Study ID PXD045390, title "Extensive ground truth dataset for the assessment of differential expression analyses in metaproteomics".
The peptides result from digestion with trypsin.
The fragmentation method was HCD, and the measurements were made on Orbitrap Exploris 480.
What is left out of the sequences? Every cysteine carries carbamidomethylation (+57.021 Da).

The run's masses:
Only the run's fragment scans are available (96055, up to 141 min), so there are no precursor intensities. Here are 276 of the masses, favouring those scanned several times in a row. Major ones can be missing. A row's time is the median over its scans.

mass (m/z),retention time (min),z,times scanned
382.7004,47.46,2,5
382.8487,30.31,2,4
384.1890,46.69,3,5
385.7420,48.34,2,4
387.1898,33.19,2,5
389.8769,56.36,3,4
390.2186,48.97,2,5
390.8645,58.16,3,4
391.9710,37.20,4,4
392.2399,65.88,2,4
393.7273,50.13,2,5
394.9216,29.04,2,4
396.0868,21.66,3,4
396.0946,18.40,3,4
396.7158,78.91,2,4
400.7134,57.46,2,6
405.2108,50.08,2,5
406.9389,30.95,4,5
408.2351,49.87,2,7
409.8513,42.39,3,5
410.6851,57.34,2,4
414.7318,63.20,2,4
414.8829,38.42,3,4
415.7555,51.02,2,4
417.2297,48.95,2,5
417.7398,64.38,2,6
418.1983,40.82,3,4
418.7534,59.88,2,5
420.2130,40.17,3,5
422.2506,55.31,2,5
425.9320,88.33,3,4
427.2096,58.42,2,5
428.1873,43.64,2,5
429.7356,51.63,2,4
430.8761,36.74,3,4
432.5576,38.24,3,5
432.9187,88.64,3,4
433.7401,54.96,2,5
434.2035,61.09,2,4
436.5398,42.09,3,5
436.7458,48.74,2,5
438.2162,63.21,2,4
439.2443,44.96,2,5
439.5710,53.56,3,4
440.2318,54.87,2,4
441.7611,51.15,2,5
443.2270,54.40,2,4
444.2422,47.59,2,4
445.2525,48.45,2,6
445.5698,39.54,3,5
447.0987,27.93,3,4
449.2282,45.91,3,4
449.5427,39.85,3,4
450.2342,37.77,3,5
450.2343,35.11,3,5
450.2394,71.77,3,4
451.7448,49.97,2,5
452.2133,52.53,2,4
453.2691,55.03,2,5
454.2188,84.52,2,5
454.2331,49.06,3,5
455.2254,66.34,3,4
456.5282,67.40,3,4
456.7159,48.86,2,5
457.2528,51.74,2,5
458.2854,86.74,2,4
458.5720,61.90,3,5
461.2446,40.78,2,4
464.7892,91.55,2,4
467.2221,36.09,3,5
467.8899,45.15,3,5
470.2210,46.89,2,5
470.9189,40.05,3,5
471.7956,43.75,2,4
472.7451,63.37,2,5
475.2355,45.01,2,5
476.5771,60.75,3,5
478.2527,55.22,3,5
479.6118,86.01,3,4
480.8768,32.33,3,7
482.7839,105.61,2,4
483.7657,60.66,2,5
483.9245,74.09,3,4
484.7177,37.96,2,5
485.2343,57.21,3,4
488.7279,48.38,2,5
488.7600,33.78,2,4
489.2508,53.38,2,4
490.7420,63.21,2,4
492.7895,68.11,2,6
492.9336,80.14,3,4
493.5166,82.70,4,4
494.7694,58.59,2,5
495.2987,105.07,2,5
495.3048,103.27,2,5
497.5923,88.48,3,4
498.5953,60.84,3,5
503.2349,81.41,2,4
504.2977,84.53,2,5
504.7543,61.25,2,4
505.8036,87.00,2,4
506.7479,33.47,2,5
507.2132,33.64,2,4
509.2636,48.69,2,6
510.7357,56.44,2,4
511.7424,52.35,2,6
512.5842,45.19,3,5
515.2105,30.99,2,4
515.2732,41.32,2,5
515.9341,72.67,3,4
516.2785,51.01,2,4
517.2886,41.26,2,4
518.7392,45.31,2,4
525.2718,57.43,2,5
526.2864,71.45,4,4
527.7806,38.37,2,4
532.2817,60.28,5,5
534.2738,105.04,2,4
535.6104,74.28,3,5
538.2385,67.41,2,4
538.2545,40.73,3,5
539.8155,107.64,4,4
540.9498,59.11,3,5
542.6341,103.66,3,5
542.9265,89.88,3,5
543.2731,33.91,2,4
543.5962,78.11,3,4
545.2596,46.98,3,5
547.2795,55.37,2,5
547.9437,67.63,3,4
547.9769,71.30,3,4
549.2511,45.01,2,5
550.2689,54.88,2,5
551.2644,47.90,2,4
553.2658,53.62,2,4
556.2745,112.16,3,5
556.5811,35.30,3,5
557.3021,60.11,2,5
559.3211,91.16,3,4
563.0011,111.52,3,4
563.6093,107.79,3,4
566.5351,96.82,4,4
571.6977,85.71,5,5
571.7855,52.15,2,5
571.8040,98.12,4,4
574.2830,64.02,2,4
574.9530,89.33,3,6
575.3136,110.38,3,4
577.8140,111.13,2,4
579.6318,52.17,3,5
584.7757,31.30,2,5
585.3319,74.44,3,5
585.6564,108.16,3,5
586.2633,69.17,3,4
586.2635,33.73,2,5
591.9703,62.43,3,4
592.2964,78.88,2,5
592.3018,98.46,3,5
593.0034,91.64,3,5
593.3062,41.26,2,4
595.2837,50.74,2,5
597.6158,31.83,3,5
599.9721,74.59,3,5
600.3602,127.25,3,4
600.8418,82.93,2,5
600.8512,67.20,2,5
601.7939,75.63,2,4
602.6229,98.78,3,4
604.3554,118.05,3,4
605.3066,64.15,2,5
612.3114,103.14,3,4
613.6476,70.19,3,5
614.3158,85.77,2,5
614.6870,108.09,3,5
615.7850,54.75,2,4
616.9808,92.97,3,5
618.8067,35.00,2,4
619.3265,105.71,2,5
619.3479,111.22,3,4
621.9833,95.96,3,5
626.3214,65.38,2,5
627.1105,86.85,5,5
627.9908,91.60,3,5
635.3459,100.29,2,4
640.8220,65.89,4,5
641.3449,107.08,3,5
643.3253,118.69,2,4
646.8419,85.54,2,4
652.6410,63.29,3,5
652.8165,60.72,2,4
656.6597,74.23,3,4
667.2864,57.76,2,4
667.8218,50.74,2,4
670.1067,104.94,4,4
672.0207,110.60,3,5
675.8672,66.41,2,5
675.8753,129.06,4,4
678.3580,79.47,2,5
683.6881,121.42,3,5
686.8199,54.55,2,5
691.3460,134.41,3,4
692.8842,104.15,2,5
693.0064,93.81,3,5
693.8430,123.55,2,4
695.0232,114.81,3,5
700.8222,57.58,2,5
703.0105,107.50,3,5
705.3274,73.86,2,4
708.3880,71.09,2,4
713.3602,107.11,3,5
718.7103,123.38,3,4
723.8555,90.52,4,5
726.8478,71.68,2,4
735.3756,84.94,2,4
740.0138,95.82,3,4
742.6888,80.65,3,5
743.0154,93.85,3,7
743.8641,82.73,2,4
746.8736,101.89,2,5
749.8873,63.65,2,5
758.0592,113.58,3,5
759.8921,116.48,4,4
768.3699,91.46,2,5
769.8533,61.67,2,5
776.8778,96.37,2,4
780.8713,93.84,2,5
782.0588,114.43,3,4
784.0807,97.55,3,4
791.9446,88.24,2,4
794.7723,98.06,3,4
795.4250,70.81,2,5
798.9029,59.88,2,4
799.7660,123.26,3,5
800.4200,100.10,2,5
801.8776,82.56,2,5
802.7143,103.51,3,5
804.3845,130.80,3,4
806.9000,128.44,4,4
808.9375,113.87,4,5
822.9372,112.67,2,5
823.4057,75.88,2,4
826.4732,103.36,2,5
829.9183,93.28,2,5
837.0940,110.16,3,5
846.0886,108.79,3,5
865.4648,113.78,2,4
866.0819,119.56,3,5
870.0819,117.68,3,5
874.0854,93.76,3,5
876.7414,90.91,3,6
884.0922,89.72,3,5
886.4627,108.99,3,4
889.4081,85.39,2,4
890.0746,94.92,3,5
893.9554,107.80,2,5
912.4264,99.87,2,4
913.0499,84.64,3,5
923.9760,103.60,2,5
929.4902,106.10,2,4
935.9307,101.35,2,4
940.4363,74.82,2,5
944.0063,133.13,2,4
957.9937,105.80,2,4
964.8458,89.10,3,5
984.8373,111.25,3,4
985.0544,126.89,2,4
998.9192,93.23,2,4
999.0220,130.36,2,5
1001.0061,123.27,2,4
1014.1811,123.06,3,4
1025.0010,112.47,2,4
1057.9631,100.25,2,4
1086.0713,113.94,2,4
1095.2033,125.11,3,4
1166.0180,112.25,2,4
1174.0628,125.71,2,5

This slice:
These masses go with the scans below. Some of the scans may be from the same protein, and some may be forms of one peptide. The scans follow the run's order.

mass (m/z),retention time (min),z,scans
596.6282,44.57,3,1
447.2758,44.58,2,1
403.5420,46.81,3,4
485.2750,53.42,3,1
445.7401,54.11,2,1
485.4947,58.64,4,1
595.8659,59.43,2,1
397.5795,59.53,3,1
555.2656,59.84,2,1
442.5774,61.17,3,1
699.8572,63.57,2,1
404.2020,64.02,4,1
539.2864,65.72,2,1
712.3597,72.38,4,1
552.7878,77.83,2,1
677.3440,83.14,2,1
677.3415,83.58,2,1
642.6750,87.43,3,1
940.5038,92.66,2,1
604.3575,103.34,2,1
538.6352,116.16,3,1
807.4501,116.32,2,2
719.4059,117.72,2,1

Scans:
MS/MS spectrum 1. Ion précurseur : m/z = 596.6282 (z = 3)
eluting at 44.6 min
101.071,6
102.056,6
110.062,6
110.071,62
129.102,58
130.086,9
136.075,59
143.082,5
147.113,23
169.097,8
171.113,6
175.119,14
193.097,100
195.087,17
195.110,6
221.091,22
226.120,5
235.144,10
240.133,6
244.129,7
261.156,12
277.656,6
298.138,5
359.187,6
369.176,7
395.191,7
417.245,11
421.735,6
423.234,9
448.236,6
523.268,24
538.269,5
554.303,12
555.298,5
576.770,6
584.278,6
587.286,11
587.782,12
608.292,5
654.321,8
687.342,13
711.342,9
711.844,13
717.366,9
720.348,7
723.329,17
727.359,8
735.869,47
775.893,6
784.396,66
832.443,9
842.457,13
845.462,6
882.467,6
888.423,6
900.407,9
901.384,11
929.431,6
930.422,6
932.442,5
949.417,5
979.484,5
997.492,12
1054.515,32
Interpreted peaks: y1+ = 147.113; y2+ = 261.156; y4+ = 417.245; y5+ = 554.303; y5++ = 277.656; y6+ = 717.366; y6++ = 359.187; y7+ = 845.462; y7++ = 423.234; y13++ = 687.342; y14++ = 735.869; y15++ = 784.396; y15+++ = 523.268; b2+ = 221.091; y1-H2O+ = 129.102; y1-NH3+ = 130.086; y2-NH3+ = 244.129; y14-NH3++ = 727.359; a2+ = 193.097; internal-AA = 143.082; internal-PA = 169.097; internal-HG = 195.087; internal-PAE = 298.138; internal-PAEA = 369.176; internal-PPAE = 395.191; immonium E = 102.056; immonium H = 110.071; immonium Y = 136.075
Rank 1: GYPPAEAAADKYHGVNK
Chance of being right: 99%
Also possible: none
From: 1-deoxy-D-xylulose-5-phosphate synthase (dxs, Q1MKN4, Rhizobium johnstonii)

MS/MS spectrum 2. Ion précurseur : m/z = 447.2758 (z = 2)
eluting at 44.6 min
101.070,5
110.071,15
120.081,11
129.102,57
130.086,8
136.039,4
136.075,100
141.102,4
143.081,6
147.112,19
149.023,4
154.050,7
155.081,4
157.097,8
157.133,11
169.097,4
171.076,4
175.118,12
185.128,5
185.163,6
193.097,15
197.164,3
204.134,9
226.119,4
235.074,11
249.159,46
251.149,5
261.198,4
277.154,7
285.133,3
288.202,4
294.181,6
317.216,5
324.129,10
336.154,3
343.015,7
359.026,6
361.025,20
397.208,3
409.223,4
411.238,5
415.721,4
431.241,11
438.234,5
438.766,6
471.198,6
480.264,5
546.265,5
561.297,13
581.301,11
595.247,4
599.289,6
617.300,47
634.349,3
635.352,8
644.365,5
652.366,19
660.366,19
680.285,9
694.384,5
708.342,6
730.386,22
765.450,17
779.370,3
Interpreted peaks: y1+ = 147.112; y2+ = 204.134; y3+ = 317.216; y6+ = 652.366; y7+ = 765.450; y1-H2O+ = 129.102; y1-NH3+ = 130.086; y6-H2O+ = 634.349; parent-NH3++ = 438.766; internal-TAY = 336.154; immonium Y = 136.075
Rank 1: KLTAYLGK
Chance of being right: 98%
Also possible: none
From: 1-deoxy-D-xylulose-5-phosphate synthase (dxs, Q1MKN4, Rhizobium johnstonii)
Likely interfering peptide: YLADHFK, 2+, precursor 447.23. Ions: b2+ = 277.154; y2+ = 294.181; y3+ = 431.241; y4+ = 546.265; y5+ = 617.300; y6+ = 730.386

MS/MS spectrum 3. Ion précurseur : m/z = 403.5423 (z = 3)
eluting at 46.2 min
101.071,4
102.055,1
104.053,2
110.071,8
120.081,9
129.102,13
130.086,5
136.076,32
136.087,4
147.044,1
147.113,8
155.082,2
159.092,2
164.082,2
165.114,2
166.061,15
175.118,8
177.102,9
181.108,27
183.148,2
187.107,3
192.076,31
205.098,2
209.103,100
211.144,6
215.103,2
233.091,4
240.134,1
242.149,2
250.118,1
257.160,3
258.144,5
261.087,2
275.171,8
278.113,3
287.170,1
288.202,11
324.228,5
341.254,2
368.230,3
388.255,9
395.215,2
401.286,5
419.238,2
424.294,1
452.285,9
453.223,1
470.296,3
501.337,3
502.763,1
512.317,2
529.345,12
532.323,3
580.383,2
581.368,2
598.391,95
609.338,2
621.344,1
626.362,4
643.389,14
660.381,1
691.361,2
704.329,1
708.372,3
Interpreted peaks: y1+ = 175.118; y3+ = 419.238; y6+ = 691.361; b2+ = 258.144; b2-H2O+ = 240.134; immonium Q = 101.071; immonium E = 102.055; immonium M = 104.053
Rank 1: KETTGSGQIMR at M+1
Chance of being right: 35%
Also possible: none
From: Probable MCP type chemoreceptor (mcpO, Q1MC57, Rhizobium johnstonii), if the peptide is right

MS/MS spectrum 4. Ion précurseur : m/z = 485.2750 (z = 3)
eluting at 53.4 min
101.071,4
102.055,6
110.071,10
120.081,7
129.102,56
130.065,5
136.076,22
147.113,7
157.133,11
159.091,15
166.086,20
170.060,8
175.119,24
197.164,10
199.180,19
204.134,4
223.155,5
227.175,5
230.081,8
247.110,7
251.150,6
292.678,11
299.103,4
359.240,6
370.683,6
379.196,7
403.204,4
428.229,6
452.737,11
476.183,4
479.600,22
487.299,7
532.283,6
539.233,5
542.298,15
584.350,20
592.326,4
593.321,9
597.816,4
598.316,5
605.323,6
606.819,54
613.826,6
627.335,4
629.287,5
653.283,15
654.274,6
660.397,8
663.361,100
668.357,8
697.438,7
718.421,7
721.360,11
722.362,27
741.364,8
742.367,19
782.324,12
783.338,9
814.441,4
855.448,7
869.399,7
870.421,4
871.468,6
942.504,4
Interpreted peaks: y1+ = 175.119; y3+ = 359.240; y4+ = 487.299; y5+ = 584.350; y5++ = 292.678; y6+ = 697.438; y9++ = 542.298; y10++ = 606.819; y11++ = 663.361; b6++ = 379.196; y10-H2O++ = 597.816; b6-NH3++ = 370.683; parent-NH3+++ = 479.600; immonium Q = 101.071; immonium E = 102.055; y10-H2O++ 13C = 598.316
Rank 1: KLEDRDLPQLAR
Chance of being right: 50%
Also possible: KLEDRDLPQIAR (50%)
These differ only by I and L, which have the same mass.
From: 1-deoxy-D-xylulose-5-phosphate synthase (dxs, Q1MKN4, Rhizobium johnstonii)

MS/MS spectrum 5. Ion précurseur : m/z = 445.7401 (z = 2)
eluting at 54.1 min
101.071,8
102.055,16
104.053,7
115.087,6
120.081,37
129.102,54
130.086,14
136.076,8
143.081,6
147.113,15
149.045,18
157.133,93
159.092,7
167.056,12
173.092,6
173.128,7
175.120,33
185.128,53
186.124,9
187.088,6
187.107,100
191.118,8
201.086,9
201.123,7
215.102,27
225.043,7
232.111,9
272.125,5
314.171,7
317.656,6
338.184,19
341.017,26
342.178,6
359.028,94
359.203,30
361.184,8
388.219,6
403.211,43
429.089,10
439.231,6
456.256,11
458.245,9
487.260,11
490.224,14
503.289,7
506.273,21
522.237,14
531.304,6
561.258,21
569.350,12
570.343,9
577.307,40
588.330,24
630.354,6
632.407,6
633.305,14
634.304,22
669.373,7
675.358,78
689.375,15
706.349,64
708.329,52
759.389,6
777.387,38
Interpreted peaks: y1+ = 175.120; y3+ = 359.203; y4+ = 506.273; y5+ = 577.307; y6+ = 706.349; y7+ = 777.387; b2+ = 185.128; b3+ = 314.171; y3-NH3+ = 342.178; a2+ = 157.133; internal-AEA = 272.125; immonium E = 102.055; immonium F = 120.081
Rank 1: LAEAFPSR
Chance of being right: 95%
Also possible: none
From: 1-deoxy-D-xylulose-5-phosphate synthase (dxs, Q1MKN4, Rhizobium johnstonii)
Likely interfering peptide: AIFAEADR, 2+, precursor 446.73. Ions: y3+ = 361.184; y4+ = 490.224; y5+ = 561.258; y6+ = 708.329

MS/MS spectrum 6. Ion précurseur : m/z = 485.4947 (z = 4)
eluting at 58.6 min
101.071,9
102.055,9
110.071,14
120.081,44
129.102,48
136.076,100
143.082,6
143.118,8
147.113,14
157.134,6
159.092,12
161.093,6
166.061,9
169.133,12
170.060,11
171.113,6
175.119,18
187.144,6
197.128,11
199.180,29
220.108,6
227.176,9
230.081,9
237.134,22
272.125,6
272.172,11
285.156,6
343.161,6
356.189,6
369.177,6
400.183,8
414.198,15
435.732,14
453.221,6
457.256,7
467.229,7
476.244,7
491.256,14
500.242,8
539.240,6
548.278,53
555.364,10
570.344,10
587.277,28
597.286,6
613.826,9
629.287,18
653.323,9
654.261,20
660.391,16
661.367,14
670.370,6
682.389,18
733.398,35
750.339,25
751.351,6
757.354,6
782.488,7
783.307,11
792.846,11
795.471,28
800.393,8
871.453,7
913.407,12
Interpreted peaks: y1+ = 147.113; y4+ = 500.242; y5+ = 587.277; y6+ = 750.339; y7+ = 913.407; y14++ = 792.846; b2+ = 227.176; y1-H2O+ = 129.102; b3-H2O++ = 169.133; a2+ = 199.180; immonium E = 102.055; immonium H = 110.071; immonium F = 120.081; immonium Y = 136.076
Rank 1: LIKPEGPSGFYYSSHEK
Chance of being right: 90%
Also possible: none
From: Probable MCP type chemoreceptor (mcpO, Q1MC57, Rhizobium johnstonii)
Likely interfering peptide: TGNKPIALLGGATSR, 3+, precursor 485.95. Ions: y1+ = 175.119; y5+ = 491.256; y6+ = 548.278; b7+ = 682.389; b8+ = 795.471

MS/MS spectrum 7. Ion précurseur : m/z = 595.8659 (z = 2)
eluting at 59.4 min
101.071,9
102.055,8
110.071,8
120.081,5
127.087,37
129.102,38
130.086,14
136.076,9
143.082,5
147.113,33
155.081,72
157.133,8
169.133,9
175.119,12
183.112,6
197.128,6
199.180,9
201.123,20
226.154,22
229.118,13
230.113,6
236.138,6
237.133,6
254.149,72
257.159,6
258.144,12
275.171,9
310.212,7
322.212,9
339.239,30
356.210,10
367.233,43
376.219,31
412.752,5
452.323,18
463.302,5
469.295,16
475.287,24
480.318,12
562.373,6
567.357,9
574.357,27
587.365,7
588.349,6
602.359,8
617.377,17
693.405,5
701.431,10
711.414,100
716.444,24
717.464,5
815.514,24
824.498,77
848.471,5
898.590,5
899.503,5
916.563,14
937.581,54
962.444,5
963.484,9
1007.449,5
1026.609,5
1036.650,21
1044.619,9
Interpreted peaks: y1+ = 147.113; y2+ = 275.171; y3+ = 376.219; y4+ = 475.287; y5+ = 574.357; y6+ = 711.414; y6++ = 356.210; y7+ = 824.498; y7++ = 412.752; y8+ = 937.581; y8++ = 469.295; y9+ = 1036.650; y10++ = 567.357; b2+ = 155.081; b3+ = 254.149; b4+ = 367.233; b5+ = 480.318; b6+ = 617.377; b7+ = 716.444; b8+ = 815.514; b9+ = 916.563; b10+ = 1044.619; y1-H2O+ = 129.102; y1-NH3+ = 130.086; y2-H2O+ = 257.159; y2-NH3+ = 258.144; y6-H2O+ = 693.405; b3-H2O+ = 236.138; b10-H2O+ = 1026.609; a2+ = 127.087; a3+ = 226.154; a4+ = 339.239; a5+ = 452.323; internal-PV-CO = 169.133; internal-VT-H2O = 183.112; internal-PV = 197.128; internal-VT = 201.123; internal-TQ = 230.113; internal-HV = 237.133; internal-PVL = 310.212; internal-VLIH = 463.302; immonium Q = 101.071; immonium H = 110.071
Rank 1: GPVLIHVVTQK
Chance of being right: 99%
Also possible: none
From: 1-deoxy-D-xylulose-5-phosphate synthase (dxs, Q1MKN4, Rhizobium johnstonii)

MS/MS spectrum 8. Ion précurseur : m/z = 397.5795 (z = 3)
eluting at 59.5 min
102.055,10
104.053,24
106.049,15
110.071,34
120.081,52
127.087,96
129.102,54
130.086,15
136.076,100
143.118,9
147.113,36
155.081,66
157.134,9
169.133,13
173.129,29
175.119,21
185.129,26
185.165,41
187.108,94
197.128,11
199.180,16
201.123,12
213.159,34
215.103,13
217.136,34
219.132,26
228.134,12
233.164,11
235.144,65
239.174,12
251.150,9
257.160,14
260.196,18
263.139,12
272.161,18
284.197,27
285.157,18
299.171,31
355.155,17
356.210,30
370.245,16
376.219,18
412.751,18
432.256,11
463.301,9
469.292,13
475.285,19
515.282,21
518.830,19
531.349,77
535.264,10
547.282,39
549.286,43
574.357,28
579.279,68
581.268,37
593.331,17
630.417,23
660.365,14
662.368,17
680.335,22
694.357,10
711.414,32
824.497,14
The same neutral mass as scan 7, in a different charge state and at about the same time. The peaks in common include that scan's y3+, y4+, y5+, y6+, y6++, y7+, y7++ and y8++.
Interpreted peaks: y1+ = 147.113; y3+ = 376.219; y4+ = 475.285; y5+ = 574.357; y6+ = 711.414; y6++ = 356.210; y7+ = 824.497; y7++ = 412.751; y8++ = 469.292; y9++ = 518.830; b2+ = 155.081; y1-H2O+ = 129.102; y1-NH3+ = 130.086; y2-H2O+ = 257.160; a2+ = 127.087; internal-VLIH = 463.301; immonium H = 110.071
Rank 1: GPVLIHVVTQK
Chance of being right: 99%
Also possible: none
From: 1-deoxy-D-xylulose-5-phosphate synthase (dxs, Q1MKN4, Rhizobium johnstonii)

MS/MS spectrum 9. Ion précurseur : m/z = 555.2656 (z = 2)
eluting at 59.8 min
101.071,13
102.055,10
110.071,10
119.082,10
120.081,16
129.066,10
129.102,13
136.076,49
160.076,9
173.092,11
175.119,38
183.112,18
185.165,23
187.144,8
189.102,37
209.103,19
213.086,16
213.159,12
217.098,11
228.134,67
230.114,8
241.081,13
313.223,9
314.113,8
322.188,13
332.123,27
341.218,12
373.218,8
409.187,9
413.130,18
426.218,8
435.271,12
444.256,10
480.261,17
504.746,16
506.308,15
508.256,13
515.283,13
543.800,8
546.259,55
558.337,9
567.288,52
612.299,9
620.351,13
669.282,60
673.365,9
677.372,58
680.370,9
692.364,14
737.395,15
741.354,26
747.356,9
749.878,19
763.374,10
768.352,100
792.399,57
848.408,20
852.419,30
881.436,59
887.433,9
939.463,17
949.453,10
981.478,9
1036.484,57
Interpreted peaks: y1+ = 175.119; y4+ = 480.261; y5+ = 567.288; y6+ = 680.370; y7+ = 737.395; y8+ = 852.419; b2-NH3+ = 241.081; b4-NH3+ = 413.130; b7-H2O+ = 669.282; a1+ = 101.071; a2+ = 230.114; parent-H2O++ = 546.259; immonium E = 102.055; immonium F = 120.081
Rank 1: QEDGLSGFTR
Chance of being right: 99%
Also possible: none
From: 1-deoxy-D-xylulose-5-phosphate synthase (dxs, Q1MKN4, Rhizobium johnstonii)
Likely interfering peptide: GAVIVDEYSR, 2+, precursor 554.79. Ions: b2+ = 129.066; b3+ = 228.134; b4+ = 341.218; y6+ = 768.352; y7+ = 881.436

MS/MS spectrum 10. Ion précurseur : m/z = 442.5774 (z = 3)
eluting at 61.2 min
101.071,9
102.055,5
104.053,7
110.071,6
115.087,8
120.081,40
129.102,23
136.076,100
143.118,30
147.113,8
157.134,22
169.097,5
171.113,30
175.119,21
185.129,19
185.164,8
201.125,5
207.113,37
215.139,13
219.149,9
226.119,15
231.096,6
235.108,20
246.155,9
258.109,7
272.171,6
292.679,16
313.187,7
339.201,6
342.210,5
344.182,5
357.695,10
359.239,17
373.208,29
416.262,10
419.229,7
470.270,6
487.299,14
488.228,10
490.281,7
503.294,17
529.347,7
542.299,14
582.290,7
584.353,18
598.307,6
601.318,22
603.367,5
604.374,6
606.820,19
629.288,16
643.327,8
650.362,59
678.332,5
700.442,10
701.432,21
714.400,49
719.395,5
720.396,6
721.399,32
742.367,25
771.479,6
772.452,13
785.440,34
Interpreted peaks: y1+ = 175.119; y2+ = 246.155; y3+ = 359.239; y4+ = 487.299; y5+ = 584.353; y5++ = 292.679; y9++ = 542.299; y10++ = 606.820; b5+ = 629.288; b6+ = 742.367; y3-NH3+ = 342.210; y4-NH3+ = 470.270; y10-NH3++ = 598.307; a2+ = 215.139; immonium Q = 101.071; immonium E = 102.055
Rank 1: LEDRDLPQLAR
Chance of being right: 50%
Also possible: LEDRDLPQIAR (50%)
These differ only by I and L, which have the same mass.
From: 1-deoxy-D-xylulose-5-phosphate synthase (dxs, Q1MKN4, Rhizobium johnstonii)
Likely interfering peptide: VALLDPEK, 2+, precursor 442.76. Ions: y1+ = 147.113; b2+ = 171.113; y3+ = 373.208; y5+ = 601.318; y6+ = 714.400; y7+ = 785.440

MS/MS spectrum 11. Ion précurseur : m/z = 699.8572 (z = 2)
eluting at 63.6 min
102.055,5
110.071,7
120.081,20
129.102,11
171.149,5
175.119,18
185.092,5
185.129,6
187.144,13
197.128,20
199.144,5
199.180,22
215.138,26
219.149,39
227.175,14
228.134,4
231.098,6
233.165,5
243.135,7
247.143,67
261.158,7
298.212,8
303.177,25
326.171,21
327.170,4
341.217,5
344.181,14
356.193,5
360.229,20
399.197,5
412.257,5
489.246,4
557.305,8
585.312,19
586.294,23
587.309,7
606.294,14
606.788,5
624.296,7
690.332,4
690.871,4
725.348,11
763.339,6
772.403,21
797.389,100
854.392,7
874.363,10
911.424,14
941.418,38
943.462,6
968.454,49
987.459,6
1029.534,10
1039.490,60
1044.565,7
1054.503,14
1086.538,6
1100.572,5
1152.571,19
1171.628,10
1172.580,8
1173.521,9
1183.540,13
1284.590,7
Interpreted peaks: y1+ = 175.119; y2+ = 303.177; y4+ = 489.246; y5+ = 586.294; y7+ = 797.389; y7++ = 399.197; y8+ = 911.424; y9+ = 968.454; y10+ = 1039.490; y11+ = 1152.571; b2+ = 247.143; b3+ = 360.229; a2+ = 219.149; internal-IA = 185.129; internal-FI-CO = 233.165; internal-FI = 261.158; internal-IAGN = 356.193; immonium F = 120.081
Rank 1: VFIAGNPNPADQR
Chance of being right: 99%
Also possible: none
From: Probable MCP type chemoreceptor (mcpO, Q1MC57, Rhizobium johnstonii)
Likely interfering peptide: ITEISETGGTFDK, 2+, precursor 699.35. Ions: b2+ = 215.138; b3+ = 344.181; y6+ = 624.296; y7+ = 725.348; y8+ = 854.392; y9+ = 941.418; y10+ = 1054.503; y11+ = 1183.540; y12+ = 1284.590

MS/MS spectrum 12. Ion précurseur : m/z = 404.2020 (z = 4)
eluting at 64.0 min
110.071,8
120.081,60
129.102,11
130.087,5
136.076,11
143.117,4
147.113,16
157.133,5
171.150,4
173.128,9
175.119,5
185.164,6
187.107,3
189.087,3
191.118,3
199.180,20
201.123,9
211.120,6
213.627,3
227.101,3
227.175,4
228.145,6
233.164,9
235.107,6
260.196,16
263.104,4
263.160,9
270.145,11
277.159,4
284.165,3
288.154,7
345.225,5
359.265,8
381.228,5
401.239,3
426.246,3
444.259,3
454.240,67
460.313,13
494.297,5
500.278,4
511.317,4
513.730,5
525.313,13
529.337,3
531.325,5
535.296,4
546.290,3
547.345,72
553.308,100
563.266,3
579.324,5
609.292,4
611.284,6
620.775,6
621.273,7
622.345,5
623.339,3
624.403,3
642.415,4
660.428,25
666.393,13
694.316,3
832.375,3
Interpreted peaks: y1+ = 147.113; y3+ = 381.228; y3++ = 191.118; y6+ = 832.375; y8++ = 513.730; y9++ = 563.266; y10++ = 620.775; y11++ = 694.316; b2+ = 227.175; y1-H2O+ = 129.102; y1-NH3+ = 130.087; a2+ = 199.180; immonium H = 110.071; immonium F = 120.081; immonium Y = 136.076; y10++ 13C = 621.273
Rank 1: LIFDVGHQCYPHK
Chance of being right: 99%
Also possible: none
From: 1-deoxy-D-xylulose-5-phosphate synthase (dxs, Q1MKN4, Rhizobium johnstonii)
Likely interfering peptide: ARPEVLSTVLK, 3+, precursor 404.92. Ions: b2+ = 228.145; y2+ = 260.196; y3+ = 359.265; b4+ = 454.240; y4+ = 460.313; y5+ = 547.345; b5+ = 553.308; y6+ = 660.428; b6+ = 666.393

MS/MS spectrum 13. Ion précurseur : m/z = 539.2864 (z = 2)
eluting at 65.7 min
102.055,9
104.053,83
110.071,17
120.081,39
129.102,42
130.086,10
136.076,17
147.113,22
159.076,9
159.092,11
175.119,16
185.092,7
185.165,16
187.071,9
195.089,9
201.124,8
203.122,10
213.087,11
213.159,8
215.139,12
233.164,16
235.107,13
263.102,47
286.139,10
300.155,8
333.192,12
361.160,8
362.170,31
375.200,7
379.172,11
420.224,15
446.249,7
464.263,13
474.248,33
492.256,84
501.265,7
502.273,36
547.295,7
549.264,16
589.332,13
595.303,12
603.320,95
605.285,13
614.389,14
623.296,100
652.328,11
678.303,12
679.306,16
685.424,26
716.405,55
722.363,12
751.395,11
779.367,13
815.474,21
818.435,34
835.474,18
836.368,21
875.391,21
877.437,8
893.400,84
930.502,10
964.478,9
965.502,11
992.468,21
Interpreted peaks: y1+ = 175.119; y5+ = 502.273; y6+ = 603.320; y7+ = 716.405; y8+ = 815.474; y9+ = 930.502; b2+ = 263.102; b3+ = 362.170; a2+ = 235.107; immonium F = 120.081
Rank 1: FDVITGAQAR
Chance of being right: 99%
Also possible: none
From: 1-deoxy-D-xylulose-5-phosphate synthase (dxs, Q1MKN4, Rhizobium johnstonii)
Likely interfering peptide: HGPSIMVGGTEESWK, 3+, precursor 538.92. Ions: y1+ = 147.113; b2+ = 195.089; y2+ = 333.192; b4+ = 379.172; y3+ = 420.224; b5+ = 492.256; y4+ = 549.264; b6+ = 623.296; b7+ = 722.363; y8+ = 893.400; y9+ = 992.468

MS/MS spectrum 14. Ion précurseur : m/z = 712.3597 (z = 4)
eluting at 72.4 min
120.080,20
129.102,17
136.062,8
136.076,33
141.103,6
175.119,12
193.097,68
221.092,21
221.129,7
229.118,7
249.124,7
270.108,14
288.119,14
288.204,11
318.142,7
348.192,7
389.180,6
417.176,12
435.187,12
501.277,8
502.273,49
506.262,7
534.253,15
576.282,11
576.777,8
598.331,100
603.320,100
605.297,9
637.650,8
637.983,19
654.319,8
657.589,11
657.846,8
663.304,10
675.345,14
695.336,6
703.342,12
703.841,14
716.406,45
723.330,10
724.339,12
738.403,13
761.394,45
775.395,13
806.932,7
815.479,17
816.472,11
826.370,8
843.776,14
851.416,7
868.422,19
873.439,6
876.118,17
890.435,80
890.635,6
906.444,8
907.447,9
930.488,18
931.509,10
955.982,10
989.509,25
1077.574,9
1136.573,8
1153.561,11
Compared with scan 1, the neutral mass is about 1058.55 Da heavier. Shared peaks include scan 1's b2+. Shifted by that mass, divided by the ion's charge: that scan's y5++ to 806.932 (y15++ here), y15+++ to 876.118 (y25+++ here).
Interpreted peaks: y1+ = 175.119; y5+ = 502.273; y6+ = 603.320; y7+ = 716.406; y8+ = 815.479; y9+ = 930.488; y10+ = 1077.574; y14++ = 738.403; y15++ = 806.932; y24+++ = 843.776; y25+++ = 876.118; b2+ = 221.092; b3+ = 318.142; a2+ = 193.097; immonium F = 120.080; immonium Y = 136.076
Rank 1: GYPPAEAAADKYHGVNKFDVITGAQAR
Chance of being right: 90%
Also possible: none
From: 1-deoxy-D-xylulose-5-phosphate synthase (dxs, Q1MKN4, Rhizobium johnstonii)
Likely interfering peptide: ADTFVEYPPQTR, 2+, precursor 712.35. Ions: b3+ = 288.119; b4+ = 435.187; y4+ = 501.277; b5+ = 534.253; y5+ = 598.331; y6+ = 761.394; y7+ = 890.435; y8+ = 989.509; y9+ = 1136.573

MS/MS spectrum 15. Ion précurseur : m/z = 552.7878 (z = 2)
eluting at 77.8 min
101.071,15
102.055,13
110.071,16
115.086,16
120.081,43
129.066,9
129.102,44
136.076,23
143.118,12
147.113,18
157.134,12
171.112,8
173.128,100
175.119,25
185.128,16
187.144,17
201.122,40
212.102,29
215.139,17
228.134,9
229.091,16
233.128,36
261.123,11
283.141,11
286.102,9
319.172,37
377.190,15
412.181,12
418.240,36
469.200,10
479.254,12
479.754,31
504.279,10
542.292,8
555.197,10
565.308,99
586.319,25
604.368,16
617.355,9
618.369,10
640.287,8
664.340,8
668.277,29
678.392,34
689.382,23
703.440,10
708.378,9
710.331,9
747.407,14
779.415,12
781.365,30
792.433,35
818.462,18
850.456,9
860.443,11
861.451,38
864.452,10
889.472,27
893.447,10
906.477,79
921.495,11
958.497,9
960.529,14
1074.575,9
Interpreted peaks: y1+ = 175.119; y4+ = 504.279; y5+ = 617.355; y7+ = 860.443; y8++ = 479.254; immonium E = 102.055; immonium F = 120.081
Rank 1: FPNELESLR
Chance of being right: 90%
Also possible: none
From: Probable MCP type chemoreceptor (mcpO, Q1MC57, Rhizobium johnstonii)
Likely interfering peptide: AGECHLIPYPNAADVSELKK, 4+, precursor 553.78. Ions: b2+ = 129.066; y1+ = 147.113; b5+ = 555.197; y5+ = 604.368; b6+ = 668.277; b7+ = 781.365; y7+ = 818.462; y9+ = 960.529; y10+ = 1074.575

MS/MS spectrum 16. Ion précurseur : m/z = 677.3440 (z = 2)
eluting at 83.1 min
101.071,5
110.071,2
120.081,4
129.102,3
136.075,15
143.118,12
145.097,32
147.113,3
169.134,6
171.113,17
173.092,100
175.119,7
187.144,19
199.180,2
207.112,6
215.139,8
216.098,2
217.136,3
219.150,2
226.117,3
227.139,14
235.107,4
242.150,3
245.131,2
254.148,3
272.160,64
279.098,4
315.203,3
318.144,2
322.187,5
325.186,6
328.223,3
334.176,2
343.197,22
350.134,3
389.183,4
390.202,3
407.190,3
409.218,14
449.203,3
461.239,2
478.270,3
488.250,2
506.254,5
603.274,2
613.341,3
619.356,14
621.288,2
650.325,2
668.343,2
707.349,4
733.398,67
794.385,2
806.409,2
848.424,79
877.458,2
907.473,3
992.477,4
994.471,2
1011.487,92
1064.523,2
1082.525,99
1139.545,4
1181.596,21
Interpreted peaks: y1+ = 175.119; y2+ = 322.187; y3+ = 409.218; y5+ = 619.356; y7+ = 733.398; y8+ = 848.424; y9+ = 1011.487; y10+ = 1082.525; y11+ = 1181.596; b2+ = 173.092; b3+ = 272.160; b4+ = 343.197; b6+ = 621.288; y9-NH3+ = 994.471; y10-H2O+ = 1064.523; b3-H2O+ = 254.148; b4-H2O+ = 325.186; b5-H2O+ = 488.250; b6-H2O+ = 603.274; a2+ = 145.097; a4+ = 315.203; parent-H2O++ = 668.343; internal-AV-CO = 143.118; internal-AV = 171.113; internal-AY-CO = 207.112; internal-AY = 235.107; internal-AVA = 242.150; internal-YD = 279.098; internal-VAY = 334.176; internal-AYD = 350.134; internal-VAYD = 449.203; immonium F = 120.081; immonium Y = 136.075
Rank 1: TAVAYDGGPISFR
Chance of being right: 99%
Also possible: none
From: 1-deoxy-D-xylulose-5-phosphate synthase (dxs, Q1MKN4, Rhizobium johnstonii)
Likely interfering peptide: NTFDAVQEFGAR, 2+, precursor 677.82. Ions: b2+ = 216.098; y6+ = 707.349; y7+ = 806.409; y9+ = 992.477; y10+ = 1139.545

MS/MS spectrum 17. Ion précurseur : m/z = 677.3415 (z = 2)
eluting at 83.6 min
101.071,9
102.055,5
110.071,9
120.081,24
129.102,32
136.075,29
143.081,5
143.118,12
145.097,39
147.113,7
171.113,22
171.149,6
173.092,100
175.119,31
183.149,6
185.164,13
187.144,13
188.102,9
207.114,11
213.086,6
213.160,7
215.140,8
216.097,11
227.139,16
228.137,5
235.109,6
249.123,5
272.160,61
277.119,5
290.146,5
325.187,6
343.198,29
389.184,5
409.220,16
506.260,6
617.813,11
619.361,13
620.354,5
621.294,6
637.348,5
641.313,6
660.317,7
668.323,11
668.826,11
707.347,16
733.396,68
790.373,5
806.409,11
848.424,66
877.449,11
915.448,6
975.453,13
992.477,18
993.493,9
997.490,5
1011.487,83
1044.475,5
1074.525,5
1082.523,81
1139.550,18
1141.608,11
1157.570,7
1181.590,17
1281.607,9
The same precursor as scan 16 and at about the same time. Shared peaks include that scan's y1+, y3+, y5+, y7+, y8+, y9+, y10+ and y11+.
Interpreted peaks: y1+ = 175.119; y3+ = 409.220; y5+ = 619.361; y7+ = 733.396; y8+ = 848.424; y9+ = 1011.487; y10+ = 1082.523; y11+ = 1181.590; b2+ = 173.092; b3+ = 272.160; b4+ = 343.198; b5+ = 506.260; y12-H2O++ = 617.813; b4-H2O+ = 325.187; a2+ = 145.097; parent-NH3++ = 668.826; internal-AV-CO = 143.118; internal-AV = 171.113; internal-AY-CO = 207.114; internal-AY = 235.109; immonium F = 120.081; immonium Y = 136.075
Rank 1: TAVAYDGGPISFR
Chance of being right: 99%
Also possible: none
From: 1-deoxy-D-xylulose-5-phosphate synthase (dxs, Q1MKN4, Rhizobium johnstonii)

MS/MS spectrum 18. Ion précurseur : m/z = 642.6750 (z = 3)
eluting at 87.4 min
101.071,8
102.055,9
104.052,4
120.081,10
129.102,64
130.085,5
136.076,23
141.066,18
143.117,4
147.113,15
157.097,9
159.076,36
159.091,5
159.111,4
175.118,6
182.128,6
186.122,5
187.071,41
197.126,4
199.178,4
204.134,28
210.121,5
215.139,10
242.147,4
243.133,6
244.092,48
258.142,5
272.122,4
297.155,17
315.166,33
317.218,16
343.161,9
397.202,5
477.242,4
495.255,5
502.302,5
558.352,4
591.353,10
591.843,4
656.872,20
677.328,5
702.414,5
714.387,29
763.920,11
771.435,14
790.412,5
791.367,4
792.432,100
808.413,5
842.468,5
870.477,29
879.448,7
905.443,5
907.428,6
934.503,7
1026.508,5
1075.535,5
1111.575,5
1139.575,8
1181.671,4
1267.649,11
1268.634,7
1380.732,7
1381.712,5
Interpreted peaks: y1+ = 147.113; y2+ = 204.134; y3+ = 317.218; y3++ = 159.111; y11++ = 591.353; y12++ = 656.872; y13++ = 714.387; y14++ = 763.920; y15++ = 792.432; y17++ = 870.477; b2+ = 187.071; b3+ = 244.092; b4+ = 343.161; y1-H2O+ = 129.102; y1-NH3+ = 130.085; y2-H2O+ = 186.122; a2+ = 159.076; a4+ = 315.166; internal-GV = 157.097; internal-EI-CO = 215.139; internal-EI = 243.133; internal-GVD = 272.122; immonium Q = 101.071; immonium E = 102.055; immonium M = 104.052
Rank 1: GEGVGVDMPARGEILQIGK
Chance of being right: 99%
Also possible: none
From: 1-deoxy-D-xylulose-5-phosphate synthase (dxs, Q1MKN4, Rhizobium johnstonii)

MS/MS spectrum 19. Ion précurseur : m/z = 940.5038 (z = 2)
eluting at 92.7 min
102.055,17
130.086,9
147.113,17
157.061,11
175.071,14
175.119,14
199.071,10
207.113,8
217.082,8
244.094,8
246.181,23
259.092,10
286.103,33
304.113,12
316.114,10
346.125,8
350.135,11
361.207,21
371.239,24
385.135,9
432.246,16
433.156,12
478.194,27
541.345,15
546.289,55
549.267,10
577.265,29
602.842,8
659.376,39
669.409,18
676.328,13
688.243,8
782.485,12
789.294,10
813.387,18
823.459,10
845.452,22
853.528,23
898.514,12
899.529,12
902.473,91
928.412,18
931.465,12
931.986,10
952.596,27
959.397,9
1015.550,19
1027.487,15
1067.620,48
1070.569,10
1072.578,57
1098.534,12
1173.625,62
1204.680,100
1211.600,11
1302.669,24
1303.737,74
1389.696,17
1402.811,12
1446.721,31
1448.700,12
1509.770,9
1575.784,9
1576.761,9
Interpreted peaks: y1+ = 175.119; y3+ = 371.239; y5+ = 541.345; y6+ = 669.409; y7+ = 782.485; y8+ = 853.528; y9+ = 952.596; y10+ = 1067.620; y11+ = 1204.680; y11++ = 602.842; y12+ = 1303.737; y13+ = 1402.811; y15++ = 823.459; b3+ = 350.135; b4+ = 478.194; b5+ = 577.265; b6+ = 676.328; b7+ = 813.387; b8+ = 928.412; b9+ = 1027.487; b10+ = 1098.534; b11+ = 1211.600; b14+ = 1509.770; a2+ = 207.113; a5+ = 549.267; parent-NH3++ = 931.986; internal-DQ = 244.094
Rank 1: AYDQVVHDVAIQGLPVR
Chance of being right: 99%
Also possible: none
From: 1-deoxy-D-xylulose-5-phosphate synthase (dxs, Q1MKN4, Rhizobium johnstonii)
Likely interfering peptide: SSEEGSETGLGWINADVK, 2+, precursor 939.94. Ions: y1+ = 147.113; b2+ = 175.071; y2+ = 246.181; b3+ = 304.113; y3+ = 361.207; y4+ = 432.246; b4+ = 433.156; y5+ = 546.289; y6+ = 659.376; y7+ = 845.452; y8+ = 902.473; y10+ = 1072.578; y11+ = 1173.625; y12+ = 1302.669; y13+ = 1389.696; y14+ = 1446.721

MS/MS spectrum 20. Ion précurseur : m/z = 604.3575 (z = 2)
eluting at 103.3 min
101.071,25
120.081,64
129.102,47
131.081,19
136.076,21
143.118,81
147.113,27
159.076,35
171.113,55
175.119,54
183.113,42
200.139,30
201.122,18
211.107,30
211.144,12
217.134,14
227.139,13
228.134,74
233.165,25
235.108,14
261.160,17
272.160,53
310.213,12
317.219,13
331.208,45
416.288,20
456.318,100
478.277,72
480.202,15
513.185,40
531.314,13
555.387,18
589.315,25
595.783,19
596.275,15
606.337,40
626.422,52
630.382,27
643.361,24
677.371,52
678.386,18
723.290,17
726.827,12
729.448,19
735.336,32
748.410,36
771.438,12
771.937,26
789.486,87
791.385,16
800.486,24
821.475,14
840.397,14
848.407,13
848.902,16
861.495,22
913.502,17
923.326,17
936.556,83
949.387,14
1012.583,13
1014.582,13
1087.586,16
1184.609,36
Interpreted peaks: y1+ = 147.113; y4+ = 456.318; y5+ = 555.387; y6+ = 626.422; y7+ = 789.486; y8+ = 936.556; b2+ = 159.076; b3+ = 272.160; y1-H2O+ = 129.102; a2+ = 131.081; internal-VPI = 310.213; immonium F = 120.081; immonium Y = 136.076
Rank 1: SAIFYAVPIVK
Chance of being right: 99%
Also possible: none
From: Probable MCP type chemoreceptor (mcpO, Q1MC57, Rhizobium johnstonii)
Likely interfering peptide: GIVTGIEKDVAVVDVGLK, 3+, precursor 604.69. Ions: b2+ = 171.113; y3+ = 317.219; y4+ = 416.288; y5+ = 531.314; y6+ = 630.382; y7+ = 729.448; y8+ = 800.486; b9+ = 913.502; y10+ = 1014.582

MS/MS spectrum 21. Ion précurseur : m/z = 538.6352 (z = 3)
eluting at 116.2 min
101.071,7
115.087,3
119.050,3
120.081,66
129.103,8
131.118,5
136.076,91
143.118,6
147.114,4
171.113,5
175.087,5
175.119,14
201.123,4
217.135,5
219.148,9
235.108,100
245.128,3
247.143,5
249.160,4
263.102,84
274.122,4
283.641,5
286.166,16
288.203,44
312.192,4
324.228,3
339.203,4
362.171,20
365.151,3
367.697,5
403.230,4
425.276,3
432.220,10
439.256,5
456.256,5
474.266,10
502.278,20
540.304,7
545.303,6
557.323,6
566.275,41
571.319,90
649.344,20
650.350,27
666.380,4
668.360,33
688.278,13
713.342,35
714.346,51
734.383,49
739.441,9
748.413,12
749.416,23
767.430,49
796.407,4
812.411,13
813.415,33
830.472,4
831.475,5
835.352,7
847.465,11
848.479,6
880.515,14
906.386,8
Interpreted peaks: y1+ = 175.119; y2+ = 288.203; y3+ = 403.230; y4+ = 474.266; y5+ = 571.319; y5++ = 286.166; y6+ = 734.383; y6++ = 367.697; y7+ = 847.465; b3+ = 312.192; b4+ = 425.276; b5+ = 540.304; b6+ = 668.360; b7+ = 767.430; b8+ = 880.515; y4-H2O+ = 456.256; y13-NH3++ = 748.413; b6-H2O+ = 650.350; b7-H2O+ = 749.416; a2+ = 171.113; internal-PLL = 324.228; internal-PLLD = 439.256; internal-PLLDQV = 666.380; immonium Q = 101.071; immonium Y = 136.076
Rank 1: TPLLDQVIYPADLR
Chance of being right: 99%
Also possible: none
From: 1-deoxy-D-xylulose-5-phosphate synthase (dxs, Q1MKN4, Rhizobium johnstonii)
Likely interfering peptide: DFVFPM(+15.99)FR, 2+, precursor 537.76. Ions: b2+ = 263.102; b3+ = 362.171; y4+ = 566.275; y5+ = 713.342; y6+ = 812.411

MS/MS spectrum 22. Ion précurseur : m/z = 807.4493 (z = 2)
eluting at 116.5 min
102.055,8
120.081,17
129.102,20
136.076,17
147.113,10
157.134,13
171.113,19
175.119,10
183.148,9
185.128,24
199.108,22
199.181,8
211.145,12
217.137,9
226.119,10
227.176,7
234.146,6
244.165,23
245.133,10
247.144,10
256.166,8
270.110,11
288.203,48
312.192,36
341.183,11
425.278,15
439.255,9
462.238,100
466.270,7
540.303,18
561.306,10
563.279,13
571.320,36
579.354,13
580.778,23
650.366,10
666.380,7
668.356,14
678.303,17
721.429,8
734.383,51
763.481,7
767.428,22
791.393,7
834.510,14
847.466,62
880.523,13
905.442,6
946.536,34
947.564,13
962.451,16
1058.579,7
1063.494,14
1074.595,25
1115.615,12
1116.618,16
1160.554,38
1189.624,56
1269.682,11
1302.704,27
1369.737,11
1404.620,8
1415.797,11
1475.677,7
The same neutral mass as scan 21, in a different charge state and at about the same time. The peaks in common include that scan's b5+, b6+, b7+, y1+, y2+, y5+, y6+ and y7+.
Interpreted peaks: y1+ = 175.119; y2+ = 288.203; y5+ = 571.320; y6+ = 734.383; y7+ = 847.466; y8+ = 946.536; y9+ = 1074.595; y10+ = 1189.624; y11+ = 1302.704; y12+ = 1415.797; b2+ = 199.108; b3+ = 312.192; b4+ = 425.278; b5+ = 540.303; b6+ = 668.356; b7+ = 767.428; a2+ = 171.113; internal-PL-CO = 183.148; internal-LL-CO = 199.181; internal-PL = 211.145; internal-LL = 227.176; internal-PLLD = 439.255; internal-PLLDQV = 666.380; immonium Y = 136.076
Rank 1: TPLLDQVIYPADLR
Chance of being right: 99%
Also possible: none
From: 1-deoxy-D-xylulose-5-phosphate synthase (dxs, Q1MKN4, Rhizobium johnstonii)

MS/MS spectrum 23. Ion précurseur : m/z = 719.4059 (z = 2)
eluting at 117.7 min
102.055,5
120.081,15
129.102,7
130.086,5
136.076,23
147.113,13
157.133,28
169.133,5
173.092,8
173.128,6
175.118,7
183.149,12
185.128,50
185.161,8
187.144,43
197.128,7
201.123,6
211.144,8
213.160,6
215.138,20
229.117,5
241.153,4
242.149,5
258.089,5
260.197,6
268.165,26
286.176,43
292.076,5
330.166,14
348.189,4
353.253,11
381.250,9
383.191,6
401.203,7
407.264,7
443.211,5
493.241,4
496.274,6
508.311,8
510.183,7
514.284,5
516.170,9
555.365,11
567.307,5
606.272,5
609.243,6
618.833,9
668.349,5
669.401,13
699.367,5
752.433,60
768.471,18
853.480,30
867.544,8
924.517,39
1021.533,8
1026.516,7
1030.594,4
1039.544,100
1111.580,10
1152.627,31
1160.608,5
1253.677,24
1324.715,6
Interpreted peaks: y1+ = 147.113; y2+ = 260.197; y3+ = 407.264; y4+ = 508.311; y6+ = 752.433; y7+ = 853.480; y8+ = 924.517; y9+ = 1039.544; y10+ = 1152.627; y11+ = 1253.677; y12+ = 1324.715; b2+ = 185.128; b3+ = 286.176; b5+ = 514.284; y1-H2O+ = 129.102; y1-NH3+ = 130.086; y9-H2O+ = 1021.533; y11-NH3++ = 618.833; b3-H2O+ = 268.165; b4-H2O+ = 381.250; b5-H2O+ = 496.274; b6-H2O+ = 567.307; a2+ = 157.133; internal-AT = 173.092; internal-TL-CO = 187.144; internal-TL-H2O = 197.128; internal-LD-CO = 201.123; internal-TL = 215.138; internal-LD = 229.117; internal-TLD = 330.166; internal-ATLD = 401.203; internal-PFTF = 493.241; immonium F = 120.081
Rank 1: LATLDATPFTFIK
Chance of being right: 99%
Also possible: none
From: Probable MCP type chemoreceptor (mcpO, Q1MC57, Rhizobium johnstonii)
Likely interfering peptide: MCFAVPCEEYVVNPVLAR, 3+, precursor 718.68. Ions: y1+ = 175.118; b2+ = 292.076; b4+ = 510.183; y6+ = 669.401; y7+ = 768.471; y8+ = 867.544

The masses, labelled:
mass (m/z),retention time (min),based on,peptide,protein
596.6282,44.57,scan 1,GYPPAEAAADKYHGVNK,dxs
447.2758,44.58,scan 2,KLTAYLGK,dxs
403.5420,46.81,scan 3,KETTGSGQIMR at M+1 (only a guess),"mcpO, if the peptide is right"
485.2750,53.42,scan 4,KLEDRDLPQLAR (I or L uncertain),dxs
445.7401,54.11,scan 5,LAEAFPSR,dxs
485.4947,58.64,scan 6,LIKPEGPSGFYYSSHEK,mcpO
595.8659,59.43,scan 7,GPVLIHVVTQK,dxs
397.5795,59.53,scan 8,GPVLIHVVTQK,dxs
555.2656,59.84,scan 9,QEDGLSGFTR,dxs
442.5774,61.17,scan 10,LEDRDLPQLAR (I or L uncertain),dxs
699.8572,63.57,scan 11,VFIAGNPNPADQR,mcpO
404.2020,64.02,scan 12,LIFDVGHQCYPHK,dxs
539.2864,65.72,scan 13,FDVITGAQAR,dxs
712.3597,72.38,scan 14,GYPPAEAAADKYHGVNKFDVITGAQAR,dxs
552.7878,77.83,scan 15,FPNELESLR,mcpO
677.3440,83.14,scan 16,TAVAYDGGPISFR,dxs
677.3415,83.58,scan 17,TAVAYDGGPISFR,dxs
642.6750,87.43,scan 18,GEGVGVDMPARGEILQIGK,dxs
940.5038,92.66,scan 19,AYDQVVHDVAIQGLPVR,dxs
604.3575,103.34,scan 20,SAIFYAVPIVK,mcpO
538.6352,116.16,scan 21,TPLLDQVIYPADLR,dxs
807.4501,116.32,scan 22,TPLLDQVIYPADLR,dxs
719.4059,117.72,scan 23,LATLDATPFTFIK,mcpO

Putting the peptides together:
- Scans 1, 2, 4, 5, 7, 8, 9, 10, 12, 13, 14, 16, 17, 18, 19, 21 and 22: 14 peptides of 1-deoxy-D-xylulose-5-phosphate synthase (dxs, Q1MKN4, Rhizobium johnstonii). These scans cover residues 7-32, 73-85, 99-108, 213-220, 275-285, 288-314, 356-363, 400-416, 464-476 and 480-498 of its 638 residues.
- Scans 6, 11, 15, 20 and 23: 5 peptides of Probable MCP type chemoreceptor (mcpO, Q1MC57, Rhizobium johnstonii). These scans cover residues 117-129, 132-148, 233-243, 294-306 and 492-500 of its 782 residues. Scan 3 may belong here too.